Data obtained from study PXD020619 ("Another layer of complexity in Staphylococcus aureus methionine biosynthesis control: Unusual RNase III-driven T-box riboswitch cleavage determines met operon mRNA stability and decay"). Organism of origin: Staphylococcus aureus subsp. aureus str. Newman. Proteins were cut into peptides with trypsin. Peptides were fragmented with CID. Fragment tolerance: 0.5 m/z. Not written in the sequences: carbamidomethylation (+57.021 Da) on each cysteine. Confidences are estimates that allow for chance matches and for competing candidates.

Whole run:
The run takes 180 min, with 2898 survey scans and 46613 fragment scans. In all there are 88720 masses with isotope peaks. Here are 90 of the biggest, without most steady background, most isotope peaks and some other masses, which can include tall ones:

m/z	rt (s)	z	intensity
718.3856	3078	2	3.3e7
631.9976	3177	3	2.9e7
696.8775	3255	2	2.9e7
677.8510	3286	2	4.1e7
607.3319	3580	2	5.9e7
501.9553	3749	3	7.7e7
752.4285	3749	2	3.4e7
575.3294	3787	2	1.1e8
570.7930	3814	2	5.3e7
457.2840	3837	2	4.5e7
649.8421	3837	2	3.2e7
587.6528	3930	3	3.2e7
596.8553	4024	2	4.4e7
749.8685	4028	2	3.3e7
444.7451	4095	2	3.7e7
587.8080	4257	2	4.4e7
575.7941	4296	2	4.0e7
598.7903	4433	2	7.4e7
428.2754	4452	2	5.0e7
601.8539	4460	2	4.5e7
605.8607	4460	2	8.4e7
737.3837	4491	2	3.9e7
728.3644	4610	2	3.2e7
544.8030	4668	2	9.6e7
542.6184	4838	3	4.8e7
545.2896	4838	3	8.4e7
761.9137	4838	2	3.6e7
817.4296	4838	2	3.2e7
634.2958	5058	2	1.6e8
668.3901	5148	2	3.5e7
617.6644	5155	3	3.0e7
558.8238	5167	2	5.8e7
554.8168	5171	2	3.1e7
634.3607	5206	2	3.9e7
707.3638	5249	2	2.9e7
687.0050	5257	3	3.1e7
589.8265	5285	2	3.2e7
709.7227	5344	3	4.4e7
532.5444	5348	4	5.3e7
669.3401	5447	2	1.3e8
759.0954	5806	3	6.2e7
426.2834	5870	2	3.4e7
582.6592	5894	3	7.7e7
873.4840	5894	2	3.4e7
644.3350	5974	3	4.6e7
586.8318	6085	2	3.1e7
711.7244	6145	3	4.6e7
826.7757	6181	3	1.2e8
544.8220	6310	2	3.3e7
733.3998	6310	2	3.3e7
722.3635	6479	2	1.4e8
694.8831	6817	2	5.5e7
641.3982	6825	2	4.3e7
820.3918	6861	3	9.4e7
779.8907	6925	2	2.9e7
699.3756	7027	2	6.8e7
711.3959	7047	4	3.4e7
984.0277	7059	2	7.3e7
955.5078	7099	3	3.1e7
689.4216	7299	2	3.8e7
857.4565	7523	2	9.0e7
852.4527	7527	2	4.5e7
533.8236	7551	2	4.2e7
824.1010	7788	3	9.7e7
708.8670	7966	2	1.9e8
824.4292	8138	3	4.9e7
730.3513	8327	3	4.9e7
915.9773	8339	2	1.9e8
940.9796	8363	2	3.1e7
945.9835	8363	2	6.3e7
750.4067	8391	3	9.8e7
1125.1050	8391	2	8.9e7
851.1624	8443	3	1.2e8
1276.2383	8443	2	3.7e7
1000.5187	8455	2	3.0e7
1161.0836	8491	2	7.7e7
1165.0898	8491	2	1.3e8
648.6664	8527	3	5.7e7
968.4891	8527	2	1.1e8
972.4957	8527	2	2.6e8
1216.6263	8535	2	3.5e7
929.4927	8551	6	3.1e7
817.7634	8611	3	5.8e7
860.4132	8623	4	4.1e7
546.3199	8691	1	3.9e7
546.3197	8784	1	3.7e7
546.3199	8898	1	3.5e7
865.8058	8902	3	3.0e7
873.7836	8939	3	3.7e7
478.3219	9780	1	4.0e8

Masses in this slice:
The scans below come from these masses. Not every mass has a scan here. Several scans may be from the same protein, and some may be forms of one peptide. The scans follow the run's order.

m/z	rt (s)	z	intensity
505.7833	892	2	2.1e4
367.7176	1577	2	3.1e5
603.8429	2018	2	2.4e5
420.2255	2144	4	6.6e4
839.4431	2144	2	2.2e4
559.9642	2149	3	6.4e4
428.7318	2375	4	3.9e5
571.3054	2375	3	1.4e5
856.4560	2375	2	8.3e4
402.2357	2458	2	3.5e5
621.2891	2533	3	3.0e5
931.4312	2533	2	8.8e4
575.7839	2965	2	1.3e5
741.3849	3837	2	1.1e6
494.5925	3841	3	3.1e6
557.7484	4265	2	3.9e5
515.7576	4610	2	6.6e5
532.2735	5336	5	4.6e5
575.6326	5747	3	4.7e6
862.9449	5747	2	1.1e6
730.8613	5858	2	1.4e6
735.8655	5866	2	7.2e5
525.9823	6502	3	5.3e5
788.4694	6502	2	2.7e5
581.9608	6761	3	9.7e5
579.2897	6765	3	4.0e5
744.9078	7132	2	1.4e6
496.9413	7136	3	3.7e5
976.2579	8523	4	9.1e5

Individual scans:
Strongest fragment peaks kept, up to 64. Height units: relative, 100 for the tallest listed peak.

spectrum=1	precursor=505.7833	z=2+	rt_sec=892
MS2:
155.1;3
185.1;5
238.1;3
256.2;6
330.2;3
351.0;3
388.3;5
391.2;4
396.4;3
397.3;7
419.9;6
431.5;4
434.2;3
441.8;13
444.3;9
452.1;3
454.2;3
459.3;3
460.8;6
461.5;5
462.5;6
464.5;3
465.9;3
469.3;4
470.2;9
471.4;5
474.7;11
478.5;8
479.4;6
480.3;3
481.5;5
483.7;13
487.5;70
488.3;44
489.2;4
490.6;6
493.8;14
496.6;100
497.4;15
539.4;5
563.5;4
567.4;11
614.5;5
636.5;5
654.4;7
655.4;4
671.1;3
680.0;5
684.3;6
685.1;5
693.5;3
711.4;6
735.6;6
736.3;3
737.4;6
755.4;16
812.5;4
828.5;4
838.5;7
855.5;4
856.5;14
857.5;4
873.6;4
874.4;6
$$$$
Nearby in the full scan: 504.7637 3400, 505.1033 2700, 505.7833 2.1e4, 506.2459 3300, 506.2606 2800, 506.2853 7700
Ion assignments: y1 +K[Label:13C(6)15N(2)] 155.1 | y2 +T 256.2 | y4 +ST 444.3 | b3 +R[Label:13C(6)15N(4)]TE 397.3 | b4 +G 454.2 | b5 +I 567.4 | b6 +S 654.4 | b7 +T 755.4 | b8 +T 856.5 | y2-H2O 238.1 | b6-H2O 636.5 | b7-H2O 737.4 | b8-H2O 838.5 | a8 828.5 | p-H2O²⁺ 496.6 | b6 M+1 655.4 | b8 M+1 857.5
Peptide matches:
#1 R[Label:13C(6)15N(4)]TEGISTTK[Label:13C(6)15N(2)]: 99%

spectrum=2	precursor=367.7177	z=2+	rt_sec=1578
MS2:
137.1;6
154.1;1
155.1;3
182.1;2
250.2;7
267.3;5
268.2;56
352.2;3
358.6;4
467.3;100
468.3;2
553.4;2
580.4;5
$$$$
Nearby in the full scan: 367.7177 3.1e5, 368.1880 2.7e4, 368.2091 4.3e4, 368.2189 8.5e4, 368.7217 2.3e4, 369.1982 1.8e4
Ion assignments: y1 +K[Label:13C(6)15N(2)] 155.1 | y2 +L 268.2 | b5 467.3 | b6 +L 580.4 | y1-H2O 137.1 | y2-H2O 250.2 | a3 267.3 | p-H2O²⁺ 358.6 | b5 M+1 468.3
Peptide matches:
#1 AGR[Label:13C(6)15N(4)]DGLK[Label:13C(6)15N(2)]: 30%
#2 AGR[Label:13C(6)15N(4)]GDLK[Label:13C(6)15N(2)]: 5%
The order of two neighbouring residues is in doubt.

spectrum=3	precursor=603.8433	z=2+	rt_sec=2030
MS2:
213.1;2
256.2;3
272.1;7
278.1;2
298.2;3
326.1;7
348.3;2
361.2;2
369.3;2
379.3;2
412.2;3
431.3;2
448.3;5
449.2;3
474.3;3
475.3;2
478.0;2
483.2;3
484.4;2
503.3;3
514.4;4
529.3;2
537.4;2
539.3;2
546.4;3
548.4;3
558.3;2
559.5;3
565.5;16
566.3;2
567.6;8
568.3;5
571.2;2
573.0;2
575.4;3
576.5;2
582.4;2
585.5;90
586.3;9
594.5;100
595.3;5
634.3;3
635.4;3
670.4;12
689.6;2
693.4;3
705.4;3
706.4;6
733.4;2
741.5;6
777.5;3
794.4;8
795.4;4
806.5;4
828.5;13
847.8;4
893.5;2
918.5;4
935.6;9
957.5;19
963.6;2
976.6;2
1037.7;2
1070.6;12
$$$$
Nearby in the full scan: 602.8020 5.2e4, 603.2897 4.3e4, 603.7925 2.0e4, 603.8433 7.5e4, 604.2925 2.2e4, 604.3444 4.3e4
Ion assignments: y2 +SR[Label:13C(6)15N(4)] 272.1 | y4 +IE 514.4 | y6 +GV 670.4 | y7 +A 741.5 | y8 +S 828.5 | y9 +E 957.5 | y10 +L 1070.6 | b3 +K[Label:13C(6)15N(2)]LE 379.3 | b5 +SA 537.4 | b6 +G 594.5 | b7 +V 693.4 | b8 +I 806.5 | b9 +E 935.6 | b3-H2O 361.2 | b4-H2O 448.3 | b9-NH3 918.5
Peptide matches:
#1 K[Label:13C(6)15N(2)]LESAGVIESR[Label:13C(6)15N(4)]: 99%

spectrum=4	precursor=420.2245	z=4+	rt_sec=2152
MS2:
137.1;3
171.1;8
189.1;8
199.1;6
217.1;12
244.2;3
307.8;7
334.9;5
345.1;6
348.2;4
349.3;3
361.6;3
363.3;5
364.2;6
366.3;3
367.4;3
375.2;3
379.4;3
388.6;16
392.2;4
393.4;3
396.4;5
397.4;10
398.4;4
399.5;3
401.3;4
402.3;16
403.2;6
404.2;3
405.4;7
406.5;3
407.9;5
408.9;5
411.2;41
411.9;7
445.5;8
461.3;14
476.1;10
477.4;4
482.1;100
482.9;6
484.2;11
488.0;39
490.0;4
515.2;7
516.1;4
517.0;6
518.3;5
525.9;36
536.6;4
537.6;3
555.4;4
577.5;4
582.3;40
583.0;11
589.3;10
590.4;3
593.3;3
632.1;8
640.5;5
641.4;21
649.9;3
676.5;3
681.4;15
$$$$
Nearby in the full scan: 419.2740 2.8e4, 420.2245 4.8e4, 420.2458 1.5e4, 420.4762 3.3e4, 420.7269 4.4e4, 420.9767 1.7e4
Ion assignments: y9²⁺ 461.3 | y10²⁺ +E 525.9 | y11²⁺ +I 582.3 | y11³⁺ 388.6 | y14³⁺ +QAV 488.0 | b2 +SE 217.1 | b3 +Q 345.1 | b5 +AV 515.2 | b9²⁺ 476.1
Peptide matches:
#1 SEQAVIEGHPLHPGAK[Label:13C(6)15N(2)]: 99%

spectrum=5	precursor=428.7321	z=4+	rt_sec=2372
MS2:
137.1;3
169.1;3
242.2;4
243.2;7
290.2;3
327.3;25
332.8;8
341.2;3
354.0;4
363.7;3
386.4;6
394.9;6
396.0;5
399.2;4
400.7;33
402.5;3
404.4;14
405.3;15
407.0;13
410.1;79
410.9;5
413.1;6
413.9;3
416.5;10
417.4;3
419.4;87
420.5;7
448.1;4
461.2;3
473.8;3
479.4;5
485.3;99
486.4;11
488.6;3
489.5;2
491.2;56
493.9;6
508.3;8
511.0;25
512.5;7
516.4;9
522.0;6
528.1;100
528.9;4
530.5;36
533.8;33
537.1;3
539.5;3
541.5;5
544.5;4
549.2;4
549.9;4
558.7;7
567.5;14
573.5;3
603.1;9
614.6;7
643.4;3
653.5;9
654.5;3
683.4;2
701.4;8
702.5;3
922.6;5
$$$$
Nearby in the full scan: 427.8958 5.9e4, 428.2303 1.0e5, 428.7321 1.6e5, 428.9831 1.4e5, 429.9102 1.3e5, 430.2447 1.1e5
Ion assignments: y4 485.3 | y6 +PA 653.5 | y6²⁺ 327.3 | y8²⁺ +MH 461.2 | y9²⁺ +V 511.0 | y10²⁺ +I 567.5 | y11²⁺ +A 603.1 | y14³⁺ +QEH 533.8 | b2 +LQ 242.2 | b4 +EH 508.3 | b8 922.6 | b9²⁺ +H 530.5 | b11³⁺ +PA 410.1 | y13³⁺ or b4-NH3 491.2 | y4 M+1 486.4 | y6 M+1 654.5
Peptide matches:
#1 LQEHAIVMHPAPVNR: 99%

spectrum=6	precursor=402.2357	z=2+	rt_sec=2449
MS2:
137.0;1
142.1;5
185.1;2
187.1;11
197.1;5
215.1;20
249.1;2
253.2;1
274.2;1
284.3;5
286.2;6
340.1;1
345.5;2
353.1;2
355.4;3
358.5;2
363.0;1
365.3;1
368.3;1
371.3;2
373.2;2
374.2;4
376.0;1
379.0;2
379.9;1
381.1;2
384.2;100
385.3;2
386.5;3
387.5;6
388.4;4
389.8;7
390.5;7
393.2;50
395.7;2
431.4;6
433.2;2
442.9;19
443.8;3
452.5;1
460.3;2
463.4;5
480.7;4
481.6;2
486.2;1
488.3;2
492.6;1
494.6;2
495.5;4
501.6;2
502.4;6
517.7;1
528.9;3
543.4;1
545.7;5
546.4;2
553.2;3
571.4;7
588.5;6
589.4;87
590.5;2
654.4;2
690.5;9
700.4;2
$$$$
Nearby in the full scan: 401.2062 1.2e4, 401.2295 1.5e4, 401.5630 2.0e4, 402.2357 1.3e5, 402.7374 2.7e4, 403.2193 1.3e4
Ion assignments: y3 +FVR[Label:13C(6)15N(4)] 431.4 | y5 +SA 589.4 | y6 +T 690.5 | b2 +IT 215.1 | b4 +SA 373.2 | y5-H2O 571.4 | b4-H2O 355.4 | a2 187.1 | p-H2O²⁺ 393.2 | y5 M+1 590.5
Peptide matches:
#1 ITSAFVR[Label:13C(6)15N(4)]: 99%

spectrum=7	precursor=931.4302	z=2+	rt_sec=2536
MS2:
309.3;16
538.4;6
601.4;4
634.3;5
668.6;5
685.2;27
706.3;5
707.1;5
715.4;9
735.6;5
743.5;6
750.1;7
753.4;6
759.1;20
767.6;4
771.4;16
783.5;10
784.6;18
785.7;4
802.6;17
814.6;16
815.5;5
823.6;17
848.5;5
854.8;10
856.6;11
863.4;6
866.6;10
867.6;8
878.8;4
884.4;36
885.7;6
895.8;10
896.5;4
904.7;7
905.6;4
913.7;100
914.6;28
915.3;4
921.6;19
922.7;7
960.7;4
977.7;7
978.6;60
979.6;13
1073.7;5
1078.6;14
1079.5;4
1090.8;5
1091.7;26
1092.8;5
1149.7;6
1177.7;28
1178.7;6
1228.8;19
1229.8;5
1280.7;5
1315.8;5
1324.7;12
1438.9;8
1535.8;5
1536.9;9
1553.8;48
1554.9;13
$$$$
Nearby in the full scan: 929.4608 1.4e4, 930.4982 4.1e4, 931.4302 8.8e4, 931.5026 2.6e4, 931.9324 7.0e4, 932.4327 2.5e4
Ion assignments: y3 +GPK[Label:13C(6)15N(2)] 309.3 | y5 +ND 538.4 | y7 +VF 784.6 | y8 +H 921.6 | y9 +G 978.6 | y10 +L 1091.7 | y11 +H 1228.8 | y12 +S 1315.8 | y13²⁺ +N 715.4 | y14²⁺ +S 759.1 | y15²⁺ +E 823.6 | b6 634.3 | b7 +H 771.4 | b8 +L 884.4 | b10 +GH 1078.6 | b11 +V 1177.7 | b12 +F 1324.7 | b13 +N 1438.9 | b14 +D 1553.8 | y9-H2O 960.7 | y10-H2O 1073.7 | y15-H2O²⁺ 814.6 | b7-H2O 753.4 | b8-H2O 866.6 | b14-H2O 1535.8 | a7 743.5 | a11 1149.7 | y7 M+1 785.7 | y9 M+1 979.6 | b10 M+1 1079.5 | y10 M+1 1092.8 | b11 M+1 1178.7 | y11 M+1 1229.8 | b14 M+1 1554.9
Peptide matches:
#1 SEESNSHLGHVFNDGPK[Label:13C(6)15N(2)]: 99%

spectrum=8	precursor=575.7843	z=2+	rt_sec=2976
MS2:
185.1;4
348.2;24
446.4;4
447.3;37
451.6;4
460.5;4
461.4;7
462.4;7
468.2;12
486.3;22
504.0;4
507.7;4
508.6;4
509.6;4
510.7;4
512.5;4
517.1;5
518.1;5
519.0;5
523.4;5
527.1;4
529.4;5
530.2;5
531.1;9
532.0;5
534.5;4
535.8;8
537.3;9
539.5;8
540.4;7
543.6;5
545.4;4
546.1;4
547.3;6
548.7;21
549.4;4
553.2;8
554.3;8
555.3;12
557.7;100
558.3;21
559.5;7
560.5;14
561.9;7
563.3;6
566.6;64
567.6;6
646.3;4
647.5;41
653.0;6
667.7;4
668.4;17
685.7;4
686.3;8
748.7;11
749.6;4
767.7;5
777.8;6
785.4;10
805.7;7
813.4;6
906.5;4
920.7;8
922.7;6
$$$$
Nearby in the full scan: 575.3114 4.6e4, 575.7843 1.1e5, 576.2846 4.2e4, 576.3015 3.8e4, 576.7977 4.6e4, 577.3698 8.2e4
Ion assignments: y1 +R[Label:13C(6)15N(4)] 185.1 | y2 +Y 348.2 | y3 +V 447.3 | y4 +I 560.5 | y5 +S 647.5 | y6 +T 748.7 | y7 +G 805.7 | y8 +D 920.7 | b5-H2O 486.3 | b7-H2O 686.3 | b8-H2O 785.4 | p-H2O²⁺ 566.6 | y6 M+1 749.6
Peptide matches:
#1 ETDGTSIVYR[Label:13C(6)15N(4)]: 99%

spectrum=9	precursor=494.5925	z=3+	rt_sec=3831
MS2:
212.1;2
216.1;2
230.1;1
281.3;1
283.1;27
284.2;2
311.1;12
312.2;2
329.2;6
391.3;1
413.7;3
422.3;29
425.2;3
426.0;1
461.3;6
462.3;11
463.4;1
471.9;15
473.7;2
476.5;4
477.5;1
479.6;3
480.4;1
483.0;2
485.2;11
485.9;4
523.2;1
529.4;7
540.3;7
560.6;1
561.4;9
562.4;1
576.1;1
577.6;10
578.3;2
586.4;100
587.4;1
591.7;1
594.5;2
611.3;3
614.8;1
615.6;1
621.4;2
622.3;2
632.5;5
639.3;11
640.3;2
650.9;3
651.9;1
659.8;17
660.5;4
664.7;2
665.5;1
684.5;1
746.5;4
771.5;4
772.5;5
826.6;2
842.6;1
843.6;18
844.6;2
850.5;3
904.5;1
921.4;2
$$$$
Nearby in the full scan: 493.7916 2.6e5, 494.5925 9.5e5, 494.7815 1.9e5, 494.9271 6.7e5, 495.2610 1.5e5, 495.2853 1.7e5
Ion assignments: y4 462.3 | y5 +V 561.4 | y6 +A 632.5 | y7 +N 746.5 | y8 +P 843.6 | y8²⁺ 422.3 | y9²⁺ +V 471.9 | y10²⁺ +D 529.4 | y11²⁺ +N 586.4 | y12²⁺ +F 659.8 | b2 +YF 311.1 | b3 +N 425.2 | b4 +D 540.3 | b5 +V 639.3 | b7 +PN 850.5 | b8 +A 921.4 | b8²⁺ 461.3 | y11-H2O²⁺ 577.6 | y12-H2O²⁺ 650.9 | b5-NH3 622.3 | a2 283.1 | a5 611.3 | y4 M+1 463.4 | y5 M+1 562.4 | b5 M+1 640.3 | y8 M+1 844.6
Peptide matches:
#1 YFNDVPNAVAHVK[Label:13C(6)15N(2)]: 99%

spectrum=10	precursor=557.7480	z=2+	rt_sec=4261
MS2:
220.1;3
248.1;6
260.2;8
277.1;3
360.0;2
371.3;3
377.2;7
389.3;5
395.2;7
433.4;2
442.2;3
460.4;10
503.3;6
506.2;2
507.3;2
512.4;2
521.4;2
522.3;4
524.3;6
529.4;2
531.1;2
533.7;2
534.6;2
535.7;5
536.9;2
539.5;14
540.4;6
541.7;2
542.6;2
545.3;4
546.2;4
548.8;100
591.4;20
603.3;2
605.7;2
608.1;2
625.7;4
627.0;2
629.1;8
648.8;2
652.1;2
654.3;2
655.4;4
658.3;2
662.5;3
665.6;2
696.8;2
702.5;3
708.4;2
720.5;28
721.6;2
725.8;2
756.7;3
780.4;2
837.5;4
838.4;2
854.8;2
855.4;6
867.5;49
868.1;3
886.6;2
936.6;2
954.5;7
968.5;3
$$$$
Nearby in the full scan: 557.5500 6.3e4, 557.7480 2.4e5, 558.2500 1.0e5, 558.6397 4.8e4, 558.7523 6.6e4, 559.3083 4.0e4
Ion assignments: y2 +LK 260.2 | y3 +E 389.3 | y4 +A 460.4 | y5 +M 591.4 | y6 +E 720.5 | y7 +F 867.5 | y8 +S 954.5 | b3 +CSF 395.2 | b4 +E 524.3 | b5 +M 655.4 | b7 +AE 855.4 | b8 +L 968.5 | y3-H2O 371.3 | y6-H2O 702.5 | b3-H2O 377.2 | b4-H2O 506.2 | a2 220.1 | p-H2O²⁺ 548.8 | y6 M+1 721.6
Peptide matches:
#1 CSFEMAELK: 99%

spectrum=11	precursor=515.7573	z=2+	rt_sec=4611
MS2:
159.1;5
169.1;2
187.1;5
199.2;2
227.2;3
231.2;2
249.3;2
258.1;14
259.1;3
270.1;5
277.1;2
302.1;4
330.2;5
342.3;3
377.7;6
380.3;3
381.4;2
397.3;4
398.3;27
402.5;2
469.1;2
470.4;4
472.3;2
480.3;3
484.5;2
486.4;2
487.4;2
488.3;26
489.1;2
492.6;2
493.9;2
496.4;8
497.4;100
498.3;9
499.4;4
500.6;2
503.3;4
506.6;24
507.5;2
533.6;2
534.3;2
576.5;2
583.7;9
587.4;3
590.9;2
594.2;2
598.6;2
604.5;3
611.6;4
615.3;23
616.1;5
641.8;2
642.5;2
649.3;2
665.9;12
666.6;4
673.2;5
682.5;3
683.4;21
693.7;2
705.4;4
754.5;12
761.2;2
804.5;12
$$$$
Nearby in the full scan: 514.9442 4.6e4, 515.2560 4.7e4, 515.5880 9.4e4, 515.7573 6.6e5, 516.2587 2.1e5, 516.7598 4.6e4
Ion assignments: y2 +DK[Label:13C(6)15N(2)] 270.1 | y3 +Q 398.3 | y4 +V 497.4 | y5 +W 683.4 | y6 +A 754.5 | b2 +EF 277.1 | b4 +AW 534.3 | y3-H2O 380.3 | y4-NH3 480.3 | b3-H2O 330.2 | b5-H2O 615.3 | p-H2O²⁺ 506.6 | immonium W 159.1 | y4 M+1 498.3 | b5-H2O M+1 616.1
Peptide matches:
#1 EFAWVQDK[Label:13C(6)15N(2)]: 99%

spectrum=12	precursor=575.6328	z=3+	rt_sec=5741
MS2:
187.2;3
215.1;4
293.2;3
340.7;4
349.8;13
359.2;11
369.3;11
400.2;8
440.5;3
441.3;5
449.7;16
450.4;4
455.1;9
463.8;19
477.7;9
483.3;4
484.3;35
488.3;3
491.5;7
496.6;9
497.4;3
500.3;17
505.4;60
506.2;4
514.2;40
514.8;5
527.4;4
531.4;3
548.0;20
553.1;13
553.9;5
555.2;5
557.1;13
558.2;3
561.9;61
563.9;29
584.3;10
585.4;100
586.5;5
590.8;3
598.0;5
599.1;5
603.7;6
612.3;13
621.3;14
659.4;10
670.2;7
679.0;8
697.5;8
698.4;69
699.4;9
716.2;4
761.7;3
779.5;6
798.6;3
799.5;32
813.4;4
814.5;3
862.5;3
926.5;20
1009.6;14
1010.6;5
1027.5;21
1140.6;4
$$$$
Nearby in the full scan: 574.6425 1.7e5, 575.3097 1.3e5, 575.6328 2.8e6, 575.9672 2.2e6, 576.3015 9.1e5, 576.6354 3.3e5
Ion assignments: y3 +AIR[Label:13C(6)15N(4)] 369.3 | y4 +D 484.3 | y5 +T 585.4 | y6 +I 698.4 | y6²⁺ 349.8 | y7 +T 799.5 | y7²⁺ 400.2 | b4 527.4 | b5 +G 584.3 | b7 +DN 813.4 | b8 +L 926.5 | b8²⁺ 463.8 | b9 +T 1027.5 | b10 +I 1140.6 | b11²⁺ +T 621.3 | b12²⁺ +D 679.0 | y12-H2O²⁺ 659.4 | b10-H2O²⁺ 561.9 | b11-H2O²⁺ 612.3 | b9²⁺ or y9²⁺ 514.2 | y9-NH3 or b9-H2O 1009.6 | y5 M+1 586.5 | b7 M+1 814.5
Peptide matches:
#1 FEIHGDNLTITDAIR[Label:13C(6)15N(4)]: 99%

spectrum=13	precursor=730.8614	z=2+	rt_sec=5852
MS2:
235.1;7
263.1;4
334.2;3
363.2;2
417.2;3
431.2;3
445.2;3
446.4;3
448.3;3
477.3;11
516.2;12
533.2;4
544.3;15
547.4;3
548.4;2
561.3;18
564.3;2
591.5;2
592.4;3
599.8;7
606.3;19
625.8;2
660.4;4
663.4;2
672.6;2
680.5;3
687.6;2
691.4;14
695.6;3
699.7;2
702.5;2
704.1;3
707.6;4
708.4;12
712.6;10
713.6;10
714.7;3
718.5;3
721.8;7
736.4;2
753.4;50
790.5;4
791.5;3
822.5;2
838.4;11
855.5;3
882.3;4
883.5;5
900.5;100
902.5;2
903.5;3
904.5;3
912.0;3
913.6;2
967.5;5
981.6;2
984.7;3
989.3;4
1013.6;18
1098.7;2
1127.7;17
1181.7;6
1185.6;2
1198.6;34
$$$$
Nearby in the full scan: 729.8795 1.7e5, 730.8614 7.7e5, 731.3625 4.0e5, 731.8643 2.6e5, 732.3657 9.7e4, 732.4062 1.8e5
Ion assignments: y3 +STR 363.2 | y4 +N 477.3 | y5 +E 606.3 | y6 +F 753.4 | y7 +F 900.5 | y8 +L 1013.6 | y9 +N 1127.7 | y9²⁺ 564.3 | y10 +A 1198.6 | b2 +YV 263.1 | b3 +A 334.2 | b4 +N 448.3 | b5 +L 561.3 | b6 +F 708.4 | b7 +F 855.5 | b9 +EN 1098.7 | b10 +S 1185.6 | y6-NH3 736.4 | y7-NH3 883.5 | b4-NH3 431.2 | b5-NH3 544.3 | b6-NH3 691.4 | b7-NH3 838.4 | b8-NH3 967.5
Peptide matches:
#1 YVANLFFENSTR: 99%

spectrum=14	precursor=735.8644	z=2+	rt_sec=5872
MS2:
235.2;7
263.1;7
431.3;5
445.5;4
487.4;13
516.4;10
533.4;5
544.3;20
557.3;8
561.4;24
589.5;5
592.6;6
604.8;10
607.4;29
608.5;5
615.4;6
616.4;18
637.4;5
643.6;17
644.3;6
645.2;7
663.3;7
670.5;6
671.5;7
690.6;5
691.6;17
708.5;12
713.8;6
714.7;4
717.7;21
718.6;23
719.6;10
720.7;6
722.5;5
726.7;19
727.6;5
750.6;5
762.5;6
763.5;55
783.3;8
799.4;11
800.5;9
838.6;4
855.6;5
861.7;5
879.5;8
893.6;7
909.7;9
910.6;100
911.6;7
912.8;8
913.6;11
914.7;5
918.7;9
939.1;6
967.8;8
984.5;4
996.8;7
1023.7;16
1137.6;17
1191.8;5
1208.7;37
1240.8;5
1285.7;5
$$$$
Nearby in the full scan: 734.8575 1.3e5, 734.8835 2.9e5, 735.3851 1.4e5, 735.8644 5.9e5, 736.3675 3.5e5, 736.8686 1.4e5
Against scan 13, this peptide measures about 10.01 Da heavier. Shared peaks include scan 13's b5, b6 and b7. Moved by the same mass: scan 13's y4 to 487.4, y5 to 616.4, y6 to 763.5, y7 to 910.6, y8 to 1023.7.
Ion assignments: y4 487.4 | y5 +E 616.4 | y6 +F 763.5 | y7 +F 910.6 | y8 +L 1023.7 | y9 +N 1137.6 | y10 +A 1208.7 | y10²⁺ 604.8 | b5 561.4 | b6 +F 708.5 | b7 +F 855.6 | b8 +E 984.5 | y10-NH3 1191.8 | b4-NH3 431.3 | b5-NH3 544.3 | b7-NH3 838.6 | a2 235.2 | a5 533.4 | y7 M+1 911.6
Peptide matches:
#1 YVANLFFENSTR[Label:13C(6)15N(4)]: 99%

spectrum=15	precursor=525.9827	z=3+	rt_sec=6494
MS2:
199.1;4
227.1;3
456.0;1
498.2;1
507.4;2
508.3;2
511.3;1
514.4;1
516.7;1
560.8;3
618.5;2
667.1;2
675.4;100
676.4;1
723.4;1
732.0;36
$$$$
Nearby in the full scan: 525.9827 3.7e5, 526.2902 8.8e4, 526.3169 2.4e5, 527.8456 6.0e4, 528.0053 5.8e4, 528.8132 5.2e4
Ion assignments: y9²⁺ 560.8 | y11²⁺ +ND 675.4 | y12²⁺ +L 732.0 | b2 +IL 227.1 | a2 199.1
Peptide matches:
#1 ILNDILEK[Label:13C(6)15N(2)]DVIFK[Label:13C(6)15N(2)]: 90%

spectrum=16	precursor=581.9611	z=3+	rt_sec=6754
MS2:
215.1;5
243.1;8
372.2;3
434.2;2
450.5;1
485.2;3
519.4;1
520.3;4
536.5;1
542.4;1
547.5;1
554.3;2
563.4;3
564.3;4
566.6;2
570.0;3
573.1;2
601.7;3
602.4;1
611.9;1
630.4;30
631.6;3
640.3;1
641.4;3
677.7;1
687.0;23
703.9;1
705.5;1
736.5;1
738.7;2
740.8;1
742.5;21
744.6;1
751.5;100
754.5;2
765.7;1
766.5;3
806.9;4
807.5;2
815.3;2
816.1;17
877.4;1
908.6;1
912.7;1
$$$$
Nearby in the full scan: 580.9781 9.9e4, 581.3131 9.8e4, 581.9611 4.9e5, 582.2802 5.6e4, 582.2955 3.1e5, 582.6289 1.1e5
Ion assignments: y5 641.4 | y7²⁺ +LI 434.2 | y9²⁺ +GD 520.3 | y10²⁺ +Y 601.7 | y11²⁺ +G 630.4 | y12²⁺ +L 687.0 | y13²⁺ +E 751.5 | y14²⁺ +E 816.1 | b2 +LE 243.1 | b3 +E 372.2 | b4 +L 485.2 | b8 877.4 | y13-H2O²⁺ 742.5 | a2 215.1
Peptide matches:
#1 LEELGYGDLISHFDK[Label:13C(6)15N(2)]: 99%

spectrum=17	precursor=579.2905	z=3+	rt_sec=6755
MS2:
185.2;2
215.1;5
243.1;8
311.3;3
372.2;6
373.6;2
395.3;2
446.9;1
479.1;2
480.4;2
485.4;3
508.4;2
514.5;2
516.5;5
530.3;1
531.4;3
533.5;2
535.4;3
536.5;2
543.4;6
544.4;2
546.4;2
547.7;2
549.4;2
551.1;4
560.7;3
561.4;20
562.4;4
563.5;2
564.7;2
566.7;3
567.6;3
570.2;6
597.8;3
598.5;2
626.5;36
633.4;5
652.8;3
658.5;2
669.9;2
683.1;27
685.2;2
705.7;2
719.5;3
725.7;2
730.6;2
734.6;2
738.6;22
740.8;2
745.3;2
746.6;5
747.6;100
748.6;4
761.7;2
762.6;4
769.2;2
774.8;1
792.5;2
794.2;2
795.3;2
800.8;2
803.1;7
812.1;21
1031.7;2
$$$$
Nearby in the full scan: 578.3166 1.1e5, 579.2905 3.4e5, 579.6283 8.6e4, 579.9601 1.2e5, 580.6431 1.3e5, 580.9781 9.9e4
Relative to scan 16, this peptide measures about 8.01 Da lighter. Recurring here: scan 16's b2, b3 and b4. Shifted by that mass, divided by the ion's charge: scan 16's y5 to 633.4, y9²⁺ to 516.5, y10²⁺ to 597.8, y11²⁺ to 626.5, y12²⁺ to 683.1.
Ion assignments: y4 546.4 | y5 +S 633.4 | y6 +I 746.6 | y9²⁺ +GDL 516.5 | y10²⁺ +Y 597.8 | y11²⁺ +G 626.5 | y12²⁺ +L 683.1 | y13²⁺ +E 747.6 | y14²⁺ +E 812.1 | b2 +LE 243.1 | b3 +E 372.2 | b4 +L 485.4 | b7 +GYG 762.6
Peptide matches:
#1 LEELGYGDLISHFDK: 99%

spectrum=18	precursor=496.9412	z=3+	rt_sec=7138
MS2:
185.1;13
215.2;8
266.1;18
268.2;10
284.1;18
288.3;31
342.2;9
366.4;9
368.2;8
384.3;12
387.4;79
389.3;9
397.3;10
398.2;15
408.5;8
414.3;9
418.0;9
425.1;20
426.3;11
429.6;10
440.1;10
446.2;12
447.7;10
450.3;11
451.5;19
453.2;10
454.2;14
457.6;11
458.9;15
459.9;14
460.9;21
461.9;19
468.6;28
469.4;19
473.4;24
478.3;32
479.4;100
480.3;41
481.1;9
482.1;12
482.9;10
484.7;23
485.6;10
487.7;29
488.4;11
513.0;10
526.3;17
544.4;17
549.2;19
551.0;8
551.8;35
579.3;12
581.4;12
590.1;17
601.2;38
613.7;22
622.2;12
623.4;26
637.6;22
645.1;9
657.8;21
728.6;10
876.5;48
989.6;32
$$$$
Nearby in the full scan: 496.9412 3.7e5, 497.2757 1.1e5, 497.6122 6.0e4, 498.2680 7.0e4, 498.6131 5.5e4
Ion assignments: y2 +IR 288.3 | y3 +V 387.4 | y6 +DLL 728.6 | y8²⁺ +GC 473.4 | b2 +TL 215.2 | b5 +ESI 544.4 | b8 +GCD 876.5 | b9 +L 989.6 | b10²⁺ +L 551.8
Peptide matches:
#1 TLESIGCDLLVIR: 99%

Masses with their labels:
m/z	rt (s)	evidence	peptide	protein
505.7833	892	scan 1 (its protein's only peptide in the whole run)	R[Label:13C(6)15N(4)]TEGISTTK[Label:13C(6)15N(2)]	tagD (rests on one peptide)
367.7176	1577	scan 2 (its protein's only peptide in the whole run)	AGR[Label:13C(6)15N(4)]DGLK[Label:13C(6)15N(2)] (only a guess)	recQ, if the peptide is right (rests on one peptide)
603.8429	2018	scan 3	K[Label:13C(6)15N(2)]LESAGVIESR[Label:13C(6)15N(4)]	codY
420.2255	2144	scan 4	SEQAVIEGHPLHPGAK[Label:13C(6)15N(2)]	Aerobactin biosynthesis IucA/IucC family protein (A0A0H3K9S8)
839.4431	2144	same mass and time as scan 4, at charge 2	SEQAVIEGHPLHPGAK[Label:13C(6)15N(2)]	Aerobactin biosynthesis IucA/IucC family protein (A0A0H3K9S8)
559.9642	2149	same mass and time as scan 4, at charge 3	SEQAVIEGHPLHPGAK[Label:13C(6)15N(2)]	Aerobactin biosynthesis IucA/IucC family protein (A0A0H3K9S8)
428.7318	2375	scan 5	LQEHAIVMHPAPVNR	pyrB
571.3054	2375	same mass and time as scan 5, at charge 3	LQEHAIVMHPAPVNR	pyrB
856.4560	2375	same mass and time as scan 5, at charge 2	LQEHAIVMHPAPVNR	pyrB
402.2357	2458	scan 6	ITSAFVR[Label:13C(6)15N(4)]	ilvH
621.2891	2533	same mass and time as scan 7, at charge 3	SEESNSHLGHVFNDGPK[Label:13C(6)15N(2)]	msrB
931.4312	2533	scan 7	SEESNSHLGHVFNDGPK[Label:13C(6)15N(2)]	msrB
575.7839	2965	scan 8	ETDGTSIVYR[Label:13C(6)15N(4)]	hpf
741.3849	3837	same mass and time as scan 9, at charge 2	YFNDVPNAVAHVK[Label:13C(6)15N(2)]	hpf
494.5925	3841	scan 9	YFNDVPNAVAHVK[Label:13C(6)15N(2)]	hpf
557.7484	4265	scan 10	CSFEMAELK	pyrB
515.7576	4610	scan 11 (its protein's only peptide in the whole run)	EFAWVQDK[Label:13C(6)15N(2)]	Uncharacterized protein (A0A0H3KFY3) (rests on one peptide)
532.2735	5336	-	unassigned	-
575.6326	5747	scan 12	FEIHGDNLTITDAIR[Label:13C(6)15N(4)]	hpf
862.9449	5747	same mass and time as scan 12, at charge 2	FEIHGDNLTITDAIR[Label:13C(6)15N(4)]	hpf
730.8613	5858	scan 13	YVANLFFENSTR	pyrB
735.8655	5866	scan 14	YVANLFFENSTR[Label:13C(6)15N(4)]	pyrB
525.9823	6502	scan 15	ILNDILEK[Label:13C(6)15N(2)]DVIFK[Label:13C(6)15N(2)]	Aerobactin biosynthesis IucA/IucC family protein (A0A0H3K9S8)
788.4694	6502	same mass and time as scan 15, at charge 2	ILNDILEK[Label:13C(6)15N(2)]DVIFK[Label:13C(6)15N(2)]	Aerobactin biosynthesis IucA/IucC family protein (A0A0H3K9S8)
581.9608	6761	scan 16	LEELGYGDLISHFDK[Label:13C(6)15N(2)]	msrB
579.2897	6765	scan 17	LEELGYGDLISHFDK	msrB
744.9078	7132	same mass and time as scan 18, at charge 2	TLESIGCDLLVIR	pyrB
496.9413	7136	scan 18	TLESIGCDLLVIR	pyrB
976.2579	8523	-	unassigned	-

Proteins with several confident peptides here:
- Scans 4 and 15: 2 peptides of Aerobactin biosynthesis IucA/IucC family protein (NWMN_2082, A0A0H3K9S8). These scans cover residues 197-212 and 367-379 of its 658 residues.
- Scans 5, 10, 13, 14 and 18: 4 peptides of Aspartate carbamoyltransferase catalytic subunit (pyrB, A6QGA1). These scans cover residues 39-50, 53-61, 88-100 and 243-257 of its 293 residues.
- Scans 7, 16 and 17: 2 peptides of Peptide methionine sulfoxide reductase MsrB (msrB, A6QGX4). These scans cover residues 90-106 and 128-142 of its 142 residues.
- Scans 8, 9 and 12: 3 peptides of Ribosome hibernation promotion factor (hpf, Q99VM3). These scans cover residues 4-18, 31-43 and 167-176 of its 190 residues.